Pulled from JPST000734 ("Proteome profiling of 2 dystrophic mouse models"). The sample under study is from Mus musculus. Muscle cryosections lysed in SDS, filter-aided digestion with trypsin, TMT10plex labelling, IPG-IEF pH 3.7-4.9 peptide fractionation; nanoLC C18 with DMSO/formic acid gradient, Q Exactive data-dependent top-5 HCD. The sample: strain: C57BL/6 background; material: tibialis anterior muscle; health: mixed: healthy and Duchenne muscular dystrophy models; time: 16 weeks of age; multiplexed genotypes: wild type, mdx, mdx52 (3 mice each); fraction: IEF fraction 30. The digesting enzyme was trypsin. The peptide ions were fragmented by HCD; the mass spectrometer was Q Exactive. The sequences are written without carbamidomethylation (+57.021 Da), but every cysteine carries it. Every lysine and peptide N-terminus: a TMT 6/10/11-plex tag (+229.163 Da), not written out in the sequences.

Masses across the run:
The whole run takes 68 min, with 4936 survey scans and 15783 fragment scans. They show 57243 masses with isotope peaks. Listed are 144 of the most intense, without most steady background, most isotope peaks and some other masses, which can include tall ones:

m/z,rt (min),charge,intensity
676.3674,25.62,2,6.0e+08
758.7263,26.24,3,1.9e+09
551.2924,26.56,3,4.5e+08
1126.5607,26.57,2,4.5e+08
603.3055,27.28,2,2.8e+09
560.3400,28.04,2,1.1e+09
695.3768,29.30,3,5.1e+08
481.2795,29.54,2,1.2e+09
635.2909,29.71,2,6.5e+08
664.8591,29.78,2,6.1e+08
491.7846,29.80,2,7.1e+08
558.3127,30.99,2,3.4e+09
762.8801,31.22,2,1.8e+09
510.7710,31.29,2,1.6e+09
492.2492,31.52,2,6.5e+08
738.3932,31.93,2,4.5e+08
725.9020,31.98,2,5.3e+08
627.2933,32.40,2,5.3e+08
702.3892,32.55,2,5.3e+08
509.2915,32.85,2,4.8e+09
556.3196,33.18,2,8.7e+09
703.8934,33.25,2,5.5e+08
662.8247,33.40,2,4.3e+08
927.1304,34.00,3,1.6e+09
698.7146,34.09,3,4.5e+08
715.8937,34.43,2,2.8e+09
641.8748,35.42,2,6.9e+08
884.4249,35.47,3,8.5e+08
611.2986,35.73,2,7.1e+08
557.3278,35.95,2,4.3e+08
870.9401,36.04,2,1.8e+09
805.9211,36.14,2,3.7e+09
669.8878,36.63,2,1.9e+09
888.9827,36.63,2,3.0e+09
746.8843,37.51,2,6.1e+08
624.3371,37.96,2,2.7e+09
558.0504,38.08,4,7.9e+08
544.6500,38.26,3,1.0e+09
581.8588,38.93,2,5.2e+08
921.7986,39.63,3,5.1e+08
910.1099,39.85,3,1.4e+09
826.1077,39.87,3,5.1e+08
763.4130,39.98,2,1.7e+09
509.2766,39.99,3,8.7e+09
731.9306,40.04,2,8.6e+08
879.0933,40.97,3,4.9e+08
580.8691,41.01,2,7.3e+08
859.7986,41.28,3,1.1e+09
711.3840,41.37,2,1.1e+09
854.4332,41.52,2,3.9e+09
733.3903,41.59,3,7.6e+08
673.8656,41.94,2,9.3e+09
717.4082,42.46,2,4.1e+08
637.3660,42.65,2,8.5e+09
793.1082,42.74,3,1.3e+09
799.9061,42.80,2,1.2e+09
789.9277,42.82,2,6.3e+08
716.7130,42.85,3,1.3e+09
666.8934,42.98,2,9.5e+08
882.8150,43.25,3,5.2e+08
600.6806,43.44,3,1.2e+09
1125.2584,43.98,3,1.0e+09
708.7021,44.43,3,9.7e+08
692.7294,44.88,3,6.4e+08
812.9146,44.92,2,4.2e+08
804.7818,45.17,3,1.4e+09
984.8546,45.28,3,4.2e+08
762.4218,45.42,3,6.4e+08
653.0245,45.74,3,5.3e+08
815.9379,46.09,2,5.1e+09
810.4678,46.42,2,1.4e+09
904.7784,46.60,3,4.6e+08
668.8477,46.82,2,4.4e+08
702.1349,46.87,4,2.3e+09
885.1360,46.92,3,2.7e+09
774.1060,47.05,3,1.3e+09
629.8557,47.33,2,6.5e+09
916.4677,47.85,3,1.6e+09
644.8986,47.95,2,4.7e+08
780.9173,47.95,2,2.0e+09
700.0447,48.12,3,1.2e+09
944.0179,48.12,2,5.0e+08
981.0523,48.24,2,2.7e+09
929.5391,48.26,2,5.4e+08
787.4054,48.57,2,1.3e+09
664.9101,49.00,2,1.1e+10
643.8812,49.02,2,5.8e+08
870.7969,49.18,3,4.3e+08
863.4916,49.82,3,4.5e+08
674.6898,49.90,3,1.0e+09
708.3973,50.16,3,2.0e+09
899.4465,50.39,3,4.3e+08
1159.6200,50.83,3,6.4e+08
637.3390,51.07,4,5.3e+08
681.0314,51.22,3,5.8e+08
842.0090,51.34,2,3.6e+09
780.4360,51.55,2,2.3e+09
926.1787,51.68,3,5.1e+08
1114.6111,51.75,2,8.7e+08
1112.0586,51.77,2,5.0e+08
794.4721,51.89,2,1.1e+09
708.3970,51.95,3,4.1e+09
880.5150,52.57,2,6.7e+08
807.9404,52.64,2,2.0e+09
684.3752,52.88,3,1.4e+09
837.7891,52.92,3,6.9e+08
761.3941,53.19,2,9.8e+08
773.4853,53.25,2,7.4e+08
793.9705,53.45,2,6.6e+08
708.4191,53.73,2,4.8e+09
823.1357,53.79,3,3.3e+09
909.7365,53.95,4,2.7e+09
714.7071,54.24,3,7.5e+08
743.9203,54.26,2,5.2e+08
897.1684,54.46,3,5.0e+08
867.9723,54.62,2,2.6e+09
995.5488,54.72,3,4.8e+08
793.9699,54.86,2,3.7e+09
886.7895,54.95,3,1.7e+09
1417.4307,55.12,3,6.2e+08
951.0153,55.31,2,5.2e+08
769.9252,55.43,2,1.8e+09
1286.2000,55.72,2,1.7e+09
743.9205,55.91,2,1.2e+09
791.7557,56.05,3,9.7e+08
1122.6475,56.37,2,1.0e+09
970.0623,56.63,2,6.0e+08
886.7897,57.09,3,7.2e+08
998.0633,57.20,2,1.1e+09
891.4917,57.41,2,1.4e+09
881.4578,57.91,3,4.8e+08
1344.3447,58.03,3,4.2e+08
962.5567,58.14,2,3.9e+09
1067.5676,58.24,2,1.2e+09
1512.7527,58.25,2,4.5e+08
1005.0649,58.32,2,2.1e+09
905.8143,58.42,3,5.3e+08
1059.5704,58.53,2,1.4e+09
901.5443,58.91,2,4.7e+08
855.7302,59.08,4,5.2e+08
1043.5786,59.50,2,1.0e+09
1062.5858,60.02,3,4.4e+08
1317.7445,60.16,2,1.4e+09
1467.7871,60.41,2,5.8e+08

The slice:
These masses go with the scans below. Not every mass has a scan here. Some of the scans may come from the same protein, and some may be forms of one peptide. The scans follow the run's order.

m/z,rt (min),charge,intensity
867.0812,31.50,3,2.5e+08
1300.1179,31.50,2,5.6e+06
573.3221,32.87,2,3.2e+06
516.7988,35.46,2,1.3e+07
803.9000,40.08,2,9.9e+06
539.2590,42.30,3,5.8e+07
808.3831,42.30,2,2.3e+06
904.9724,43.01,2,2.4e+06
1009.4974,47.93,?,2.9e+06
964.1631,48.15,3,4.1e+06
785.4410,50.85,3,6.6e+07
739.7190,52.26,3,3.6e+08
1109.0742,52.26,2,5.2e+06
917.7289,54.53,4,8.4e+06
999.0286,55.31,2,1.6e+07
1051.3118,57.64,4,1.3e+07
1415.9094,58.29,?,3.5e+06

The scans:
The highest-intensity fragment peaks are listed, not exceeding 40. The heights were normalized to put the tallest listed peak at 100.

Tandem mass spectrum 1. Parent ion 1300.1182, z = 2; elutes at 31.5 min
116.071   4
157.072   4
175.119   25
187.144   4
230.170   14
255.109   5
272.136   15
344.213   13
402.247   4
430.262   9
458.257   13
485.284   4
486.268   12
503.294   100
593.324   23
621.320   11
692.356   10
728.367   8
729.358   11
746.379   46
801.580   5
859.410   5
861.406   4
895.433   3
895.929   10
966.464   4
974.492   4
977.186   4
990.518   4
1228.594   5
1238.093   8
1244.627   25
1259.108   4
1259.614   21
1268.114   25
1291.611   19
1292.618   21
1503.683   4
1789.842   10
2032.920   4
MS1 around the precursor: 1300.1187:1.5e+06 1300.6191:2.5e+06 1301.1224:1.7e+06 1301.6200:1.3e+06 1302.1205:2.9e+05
Fragment matches: 175.119 = y1 | 402.247 = y3 | 503.294 = y4 | 746.379 = y6 | 861.406 = y7 | 974.492 = y8 | 1291.611 = y11 | 1503.683 = y13 | 344.213 = b1 | 458.257 = b2 | 621.320 = b3 | 692.356 = b4 | 272.136 = y2-NH3 | 485.284 = y4-H2O | 486.268 = y4-NH3 | 728.367 = y6-H2O | 729.358 = y6-NH3 | 1244.627 = b9-CH4SO | 430.262 = a2 | 593.324 = a3 | 1268.114 = precursor-CH4SO(2+) | 230.170 = tag ion | 1292.618 = y11+i
Peptide call: NNYATM[Oxidation]RPDSTEIDQDTINR (99%)
Source protein: Collagen alpha-2(VI) chain (Col6a2, Q02788)

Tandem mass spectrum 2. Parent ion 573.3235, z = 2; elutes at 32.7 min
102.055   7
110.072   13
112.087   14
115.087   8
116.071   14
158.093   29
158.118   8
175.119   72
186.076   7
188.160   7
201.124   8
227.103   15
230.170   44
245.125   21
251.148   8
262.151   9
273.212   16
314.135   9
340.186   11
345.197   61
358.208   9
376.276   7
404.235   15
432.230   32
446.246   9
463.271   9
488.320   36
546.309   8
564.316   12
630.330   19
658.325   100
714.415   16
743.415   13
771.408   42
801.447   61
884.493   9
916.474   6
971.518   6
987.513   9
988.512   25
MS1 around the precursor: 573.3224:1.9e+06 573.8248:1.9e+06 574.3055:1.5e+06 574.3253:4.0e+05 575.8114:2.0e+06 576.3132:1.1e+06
Fragment matches: 175.119 = y1 | 262.151 = y2 | 488.320 = y4 | 714.415 = y6 | 801.447 = y7 | 345.197 = b1 | 432.230 = b2 | 658.325 = b4 | 771.408 = b5 | 884.493 = b6 | 971.518 = b7 | 158.093 = y1-NH3 | 245.125 = y2-NH3 | 358.208 = y3-NH3 | 404.235 = a2 | 630.330 = a4 | 743.415 = a5 | 564.316 = precursor-H2O(2+) | 201.124 = int LS | 227.103 = int PE | 314.135 = int SPE | 340.186 = int PEI | 102.055 = imm E | 112.087 = imm R-NH3 | 230.170 = tag ion
Peptide call: DSPEILSR (99%)
Source protein: Alsin (Als2, Q920R0)

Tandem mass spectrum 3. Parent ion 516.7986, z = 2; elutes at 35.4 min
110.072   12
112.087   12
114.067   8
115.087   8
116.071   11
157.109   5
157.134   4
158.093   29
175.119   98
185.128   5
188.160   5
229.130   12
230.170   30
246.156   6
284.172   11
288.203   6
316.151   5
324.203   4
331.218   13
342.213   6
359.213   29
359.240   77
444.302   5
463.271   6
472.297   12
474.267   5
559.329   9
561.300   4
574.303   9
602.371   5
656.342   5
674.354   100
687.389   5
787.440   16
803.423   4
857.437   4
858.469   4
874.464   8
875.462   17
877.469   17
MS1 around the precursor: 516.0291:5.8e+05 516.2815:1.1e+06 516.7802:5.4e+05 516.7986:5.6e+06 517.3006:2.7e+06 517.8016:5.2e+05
Fragment matches: 175.119 = y1 | 246.156 = y2 | 359.240 = y3 | 474.267 = y4 | 561.300 = y5 | 359.213 = b1 | 472.297 = b2 | 559.329 = b3 | 674.354 = b4 | 787.440 = b5 | 858.469 = b6 | 157.109 = y1-H2O | 158.093 = y1-NH3 | 229.130 = y2-NH3 | 342.213 = y3-NH3 | 656.342 = b4-H2O | 331.218 = a1 | 444.302 = a2 | 157.134 = int IA-CO | 185.128 = int IA | 316.151 = int LSD | 112.087 = imm R-NH3 | 230.170 = tag ion
Peptide call: ELSDIAR (85%)

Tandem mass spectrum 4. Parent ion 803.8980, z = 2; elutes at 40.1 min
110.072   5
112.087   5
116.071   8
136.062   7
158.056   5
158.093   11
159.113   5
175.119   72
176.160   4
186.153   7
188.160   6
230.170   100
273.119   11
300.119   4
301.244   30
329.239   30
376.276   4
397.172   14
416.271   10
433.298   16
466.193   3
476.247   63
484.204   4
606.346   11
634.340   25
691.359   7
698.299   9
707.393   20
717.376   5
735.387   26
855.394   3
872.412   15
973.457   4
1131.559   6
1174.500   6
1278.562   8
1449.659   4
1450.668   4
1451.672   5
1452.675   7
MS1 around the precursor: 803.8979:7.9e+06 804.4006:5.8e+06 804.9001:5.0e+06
Fragment matches: 175.119 = y1 | 476.247 = y4 | 872.412 = y8 | 973.457 = y9 | 1278.562 = y11 | 329.239 = b1 | 416.271 = b2 | 634.340 = b3 | 735.387 = b4 | 1131.559 = b8 | 158.093 = y1-NH3 | 273.119 = y2-NH3 | 1174.500 = y10-NH3 | 717.376 = b4-H2O | 301.244 = a1 | 606.346 = a3 | 707.393 = a4 | 300.119 = int PSD | 397.172 = int PPSD | 484.204 = int PPSDS | 112.087 = imm R-NH3 | 230.170 = tag ion
Peptide call: VSW[Dioxidation]TPPSDSVDR (90%)
Source protein: Collagen alpha-1(XII) chain (Col12a1, Q60847)

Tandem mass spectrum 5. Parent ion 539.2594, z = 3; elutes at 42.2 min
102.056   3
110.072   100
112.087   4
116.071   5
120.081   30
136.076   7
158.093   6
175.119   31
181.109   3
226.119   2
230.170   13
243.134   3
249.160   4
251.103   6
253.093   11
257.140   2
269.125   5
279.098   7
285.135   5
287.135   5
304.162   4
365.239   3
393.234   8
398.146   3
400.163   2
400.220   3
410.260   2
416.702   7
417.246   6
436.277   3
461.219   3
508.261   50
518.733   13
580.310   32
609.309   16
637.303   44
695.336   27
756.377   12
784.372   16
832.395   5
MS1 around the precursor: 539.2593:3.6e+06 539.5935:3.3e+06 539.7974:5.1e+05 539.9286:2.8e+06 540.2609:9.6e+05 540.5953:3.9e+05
Fragment matches: 175.119 = y1 | 304.162 = y2 | 417.246 = y3 | 580.310 = y4 | 695.336 = y5 | 832.395 = y6 | 416.702 = y6(2+) | 393.234 = b1 | 508.261 = b2 | 637.303 = b3 | 784.372 = b4 | 461.219 = b5(2+) | 518.733 = b6(2+) | 158.093 = y1-NH3 | 287.135 = y2-NH3 | 400.220 = y3-NH3 | 365.239 = a1 | 609.309 = a3 | 756.377 = a4 | 243.134 = int LE | 251.103 = int DY-CO | 253.093 = int HD | 257.140 = int FH-CO | 279.098 = int DY | 285.135 = int FH | 400.163 = int FHD | 102.056 = imm E | 110.072 = imm H | 112.087 = imm R-NH3 | 120.081 = imm F | 136.076 = imm Y | 230.170 = tag ion
Peptide call: YDEFHDYLER (99%)
Source protein: Ubiquitin carboxyl-terminal hydrolase 47 (Usp47, Q8BY87)

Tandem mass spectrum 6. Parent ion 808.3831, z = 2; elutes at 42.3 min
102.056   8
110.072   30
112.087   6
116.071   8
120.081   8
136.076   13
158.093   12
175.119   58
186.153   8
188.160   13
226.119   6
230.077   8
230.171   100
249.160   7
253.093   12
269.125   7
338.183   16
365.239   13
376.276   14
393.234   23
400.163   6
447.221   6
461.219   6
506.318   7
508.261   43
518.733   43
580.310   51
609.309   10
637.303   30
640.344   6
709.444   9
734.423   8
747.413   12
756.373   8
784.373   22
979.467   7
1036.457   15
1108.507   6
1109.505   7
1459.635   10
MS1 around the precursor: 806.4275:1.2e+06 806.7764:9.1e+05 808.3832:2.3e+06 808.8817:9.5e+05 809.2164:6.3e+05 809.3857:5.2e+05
Same neutral mass as scan 5, at another charge and at about the same time. The peaks in common include scan 5's b1, b2, b3, b4, b5(2+), b6(2+), y1 and y4.
Fragment matches: 175.119 = y1 | 580.310 = y4 | 979.467 = y7 | 1108.507 = y8 | 393.234 = b1 | 508.261 = b2 | 637.303 = b3 | 784.373 = b4 | 461.219 = b5(2+) | 1036.457 = b6 | 518.733 = b6(2+) | 158.093 = y1-NH3 | 365.239 = a1 | 609.309 = a3 | 756.373 = a4 | 253.093 = int HD | 400.163 = int FHD | 102.056 = imm E | 110.072 = imm H | 112.087 = imm R-NH3 | 120.081 = imm F | 136.076 = imm Y | 230.171 = tag ion | 1109.505 = y8+i
Peptide call: YDEFHDYLER (99%)
Source protein: Ubiquitin carboxyl-terminal hydrolase 47 (Usp47, Q8BY87)

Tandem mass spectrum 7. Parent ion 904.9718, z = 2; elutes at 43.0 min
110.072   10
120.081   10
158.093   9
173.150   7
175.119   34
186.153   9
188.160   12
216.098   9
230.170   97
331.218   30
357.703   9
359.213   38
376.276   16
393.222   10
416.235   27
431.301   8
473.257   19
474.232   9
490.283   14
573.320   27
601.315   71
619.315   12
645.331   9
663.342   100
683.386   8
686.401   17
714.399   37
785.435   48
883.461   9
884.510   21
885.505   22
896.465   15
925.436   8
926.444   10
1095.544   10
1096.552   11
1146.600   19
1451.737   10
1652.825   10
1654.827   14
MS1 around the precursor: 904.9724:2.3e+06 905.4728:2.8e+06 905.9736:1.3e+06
Fragment matches: 175.119 = y1 | 663.342 = y6 | 925.436 = y8 | 1095.544 = y10 | 359.213 = b1 | 416.235 = b2 | 473.257 = b3 | 601.315 = b4 | 714.399 = b5 | 785.435 = b6 | 884.510 = b7 | 1146.600 = b9 | 158.093 = y1-NH3 | 474.232 = y4-NH3 | 645.331 = y6-H2O | 331.218 = a1 | 573.320 = a4 | 686.401 = a5 | 896.465 = precursor-NH3(2+) | 216.098 = int TN | 120.081 = imm F | 230.170 = tag ion | 1096.552 = y10+i
Peptide call: EGGQIAVFDATNTTR (99%)
Source protein: 6-phosphofructo-2-kinase/fructose-2, 6-biphosphatase 3 splice variant 2 (Pfkfb3, A7UAK5)

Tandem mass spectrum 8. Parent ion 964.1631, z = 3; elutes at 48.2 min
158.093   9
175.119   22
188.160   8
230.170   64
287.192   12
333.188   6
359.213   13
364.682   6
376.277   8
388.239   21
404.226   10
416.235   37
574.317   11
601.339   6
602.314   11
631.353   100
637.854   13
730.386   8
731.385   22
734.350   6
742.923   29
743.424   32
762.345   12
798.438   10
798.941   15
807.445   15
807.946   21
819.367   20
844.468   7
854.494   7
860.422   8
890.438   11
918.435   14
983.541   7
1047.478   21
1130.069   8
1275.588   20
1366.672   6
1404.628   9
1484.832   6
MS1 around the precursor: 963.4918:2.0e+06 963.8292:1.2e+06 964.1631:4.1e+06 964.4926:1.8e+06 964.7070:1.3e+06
Fragment matches: 175.119 = y1 | 333.188 = y3 | 404.226 = y4 | 631.353 = y7 | 860.422 = y9 | 637.854 = y11(2+) | 1484.832 = y13 | 742.923 = y13(2+) | 807.445 = y14(2+) | 287.192 = b1 | 416.235 = b2 | 602.314 = b3 | 762.345 = b4 | 819.367 = b5 | 918.435 = b6 | 1047.478 = b7 | 1275.588 = b9 | 1404.628 = b10 | 158.093 = y1-NH3 | 798.438 = y14-H2O(2+) | 388.239 = a2 | 574.317 = a3 | 734.350 = a4 | 890.438 = a6 | 854.494 = int PLGKND | 230.170 = tag ion | 743.424 = y13(2+)+i | 798.941 = y14-H2O(2+)+i | 807.946 = y14(2+)+i
Peptide call: GEWCGVELDEPLGKNDGAVAGTR with an M+2 precursor (99%)
Source protein: CAP-Gly domain-containing linker protein 1 (Clip1, Q922J3) (or a close relative)

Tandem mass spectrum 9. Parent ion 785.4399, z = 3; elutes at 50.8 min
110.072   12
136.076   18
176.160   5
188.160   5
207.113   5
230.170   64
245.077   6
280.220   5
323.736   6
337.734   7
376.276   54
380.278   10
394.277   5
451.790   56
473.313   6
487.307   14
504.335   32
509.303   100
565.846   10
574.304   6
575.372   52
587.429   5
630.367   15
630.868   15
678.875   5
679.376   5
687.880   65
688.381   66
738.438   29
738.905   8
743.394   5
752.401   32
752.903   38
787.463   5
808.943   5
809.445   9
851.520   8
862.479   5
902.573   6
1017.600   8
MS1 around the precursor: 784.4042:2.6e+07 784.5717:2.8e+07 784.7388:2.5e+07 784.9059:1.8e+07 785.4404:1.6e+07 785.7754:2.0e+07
Fragment matches: 376.276 = y1 | 504.335 = y2 | 575.372 = y3 | 738.438 = y4 | 851.520 = y5 | 587.429 = b1 | 337.734 = b2(2+) | 394.277 = b3(2+) | 902.573 = b4 | 451.790 = b4(2+) | 1017.600 = b5 | 509.303 = b5(2+) | 565.846 = b6(2+) | 630.367 = b7(2+) | 687.880 = b8(2+) | 752.401 = b9(2+) | 808.943 = b10(2+) | 487.307 = y2-NH3 | 678.875 = b8-H2O(2+) | 743.394 = b9-H2O(2+) | 245.077 = int ED | 136.076 = imm Y | 230.170 = tag ion | 630.868 = b7(2+)+i | 679.376 = b8-H2O(2+)+i | 688.381 = b8(2+)+i | 752.903 = b9(2+)+i | 809.445 = b10(2+)+i
Peptide call: KSIDDLEDELYAQK (99%)
Source protein: Tropomyosin alpha-1 chain (Tpm1, P58771)

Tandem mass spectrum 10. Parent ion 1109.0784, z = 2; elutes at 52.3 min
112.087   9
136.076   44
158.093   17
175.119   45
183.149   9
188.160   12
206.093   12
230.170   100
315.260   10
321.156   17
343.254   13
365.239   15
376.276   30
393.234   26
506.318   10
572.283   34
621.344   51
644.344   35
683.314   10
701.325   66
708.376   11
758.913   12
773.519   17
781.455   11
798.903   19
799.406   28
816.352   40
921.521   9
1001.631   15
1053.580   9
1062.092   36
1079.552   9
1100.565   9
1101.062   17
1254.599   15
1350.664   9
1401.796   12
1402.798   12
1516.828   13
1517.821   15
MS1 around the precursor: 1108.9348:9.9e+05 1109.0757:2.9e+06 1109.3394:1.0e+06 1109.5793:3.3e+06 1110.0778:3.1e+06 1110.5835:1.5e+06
Fragment matches: 175.119 = y1 | 572.283 = y4 | 701.325 = y5 | 816.352 = y6 | 1254.599 = y10 | 798.903 = y13(2+) | 393.234 = b1 | 506.318 = b2 | 621.344 = b3 | 708.376 = b4 | 1401.796 = b10 | 1516.828 = b11 | 758.913 = b11(2+) | 158.093 = y1-NH3 | 321.156 = y2-NH3 | 683.314 = y5-H2O | 365.239 = a1 | 1100.565 = precursor-NH3(2+) | 112.087 = imm R-NH3 | 136.076 = imm Y | 230.170 = tag ion | 799.406 = y13(2+)+i | 1101.062 = precursor-NH3(2+)+i | 1402.798 = b10+i | 1517.821 = b11+i
Peptide call: YLDSVRPLLDDEAYYR (99%)
Source protein: Carnitine O-palmitoyltransferase 1, muscle isoform (Cpt1b, Q924X2)

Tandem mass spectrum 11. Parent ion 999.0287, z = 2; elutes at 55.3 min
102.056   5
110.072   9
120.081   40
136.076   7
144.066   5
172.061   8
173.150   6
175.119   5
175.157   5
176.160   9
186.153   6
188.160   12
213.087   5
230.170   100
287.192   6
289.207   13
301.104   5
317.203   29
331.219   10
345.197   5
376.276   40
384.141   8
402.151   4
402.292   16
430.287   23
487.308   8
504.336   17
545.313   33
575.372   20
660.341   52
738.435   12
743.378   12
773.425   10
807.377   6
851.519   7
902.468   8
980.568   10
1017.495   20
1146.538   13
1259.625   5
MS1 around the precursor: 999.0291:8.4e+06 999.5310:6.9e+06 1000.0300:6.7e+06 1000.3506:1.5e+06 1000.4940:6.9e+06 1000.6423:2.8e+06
Compared with scan 9, the neutral mass is about 357.26 Da lighter. The peaks in common include that scan's y1, y2, y3, y4 and y5. Shifted by that mass: that scan's b4 to 545.313 (b3 here), b5 to 660.341 (b4 here).
Fragment matches: 376.276 = y1 | 504.336 = y2 | 575.372 = y3 | 738.435 = y4 | 851.519 = y5 | 980.568 = y6 | 317.203 = b1 | 430.287 = b2 | 545.313 = b3 | 660.341 = b4 | 773.425 = b5 | 902.468 = b6 | 1017.495 = b7 | 1146.538 = b8 | 1259.625 = b9 | 487.308 = y2-NH3 | 289.207 = a1 | 402.292 = a2 | 102.056 = imm E | 136.076 = imm Y | 230.170 = tag ion
Peptide call: SIDDLEDELYAQK (99%)
Source protein: Tropomyosin alpha-1 chain (Tpm1, P58771)

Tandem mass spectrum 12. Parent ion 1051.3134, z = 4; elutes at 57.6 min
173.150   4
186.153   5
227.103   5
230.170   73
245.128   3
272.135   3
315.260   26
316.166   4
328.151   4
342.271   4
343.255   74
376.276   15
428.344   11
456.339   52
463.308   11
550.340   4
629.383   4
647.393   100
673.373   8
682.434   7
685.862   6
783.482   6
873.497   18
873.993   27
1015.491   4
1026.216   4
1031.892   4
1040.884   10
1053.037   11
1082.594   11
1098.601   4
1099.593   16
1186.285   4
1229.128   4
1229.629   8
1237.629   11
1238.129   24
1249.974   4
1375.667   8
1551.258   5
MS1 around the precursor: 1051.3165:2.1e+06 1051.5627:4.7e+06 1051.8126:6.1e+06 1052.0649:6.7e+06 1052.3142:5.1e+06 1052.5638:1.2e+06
Fragment matches: 376.276 = y1 | 463.308 = y2 | 550.340 = y3 | 647.393 = y4 | 873.497 = y14(2+) | 1040.884 = y25(3+) | 343.255 = b1 | 456.339 = b2 | 682.434 = b4 | 783.482 = b5 | 1082.594 = b8 | 1229.128 = b19(2+) | 629.383 = y4-H2O | 315.260 = a1 | 428.344 = a2 | 227.103 = int PE | 272.135 = int DR | 316.166 = int IW[Oxidation] | 328.151 = int PET | 230.170 = tag ion | 873.993 = y14(2+)+i | 1229.629 = b19(2+)+i
Peptide call: LLPETPSDP[Oxidation]FAIW[Oxidation]QITDRDYRPQVGVIADPSSK (25%); alternatively LLPETP[Oxidation]SDPFAIW[Oxidation]QITDRDYRPQVGVIADPSSK (5%)
Too few site-determining ions to place the modification firmly.
Source protein: Collagen alpha-1(XII) chain (Col12a1, Q60847), if the peptide is right

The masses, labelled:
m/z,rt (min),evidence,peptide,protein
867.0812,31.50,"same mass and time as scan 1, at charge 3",NNYATM[Oxidation]RPDSTEIDQDTINR,Col6a2
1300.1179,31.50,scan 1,NNYATM[Oxidation]RPDSTEIDQDTINR,Col6a2
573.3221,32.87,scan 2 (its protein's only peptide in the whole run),DSPEILSR,Als2 (rests on one peptide)
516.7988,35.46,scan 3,ELSDIAR,-
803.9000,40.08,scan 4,VSW[Dioxidation]TPPSDSVDR,Col12a1
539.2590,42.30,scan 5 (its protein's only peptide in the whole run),YDEFHDYLER,Usp47 (rests on one peptide)
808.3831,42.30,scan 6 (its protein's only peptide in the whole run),YDEFHDYLER,Usp47 (rests on one peptide)
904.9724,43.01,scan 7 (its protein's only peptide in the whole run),EGGQIAVFDATNTTR,Pfkfb3 (rests on one peptide)
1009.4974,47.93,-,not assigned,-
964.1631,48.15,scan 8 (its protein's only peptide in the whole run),GEWCGVELDEPLGKNDGAVAGTR with an M+2 precursor,Clip1 (or a close relative) (rests on one peptide)
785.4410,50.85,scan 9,KSIDDLEDELYAQK,Tpm1
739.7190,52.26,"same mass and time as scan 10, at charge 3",YLDSVRPLLDDEAYYR,Cpt1b
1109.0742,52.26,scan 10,YLDSVRPLLDDEAYYR,Cpt1b
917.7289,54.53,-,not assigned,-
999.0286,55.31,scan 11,SIDDLEDELYAQK,Tpm1
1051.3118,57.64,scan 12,LLPETPSDP[Oxidation]FAIW[Oxidation]QITDRDYRPQVGVIADPSSK (only a guess),"Col12a1, if the peptide is right"
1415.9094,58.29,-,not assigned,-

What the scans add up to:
- Scans 9 and 11: 2 peptides of Tropomyosin alpha-1 chain (Tpm1, P58771). These scans cover residues 251-264 of its 284 residues.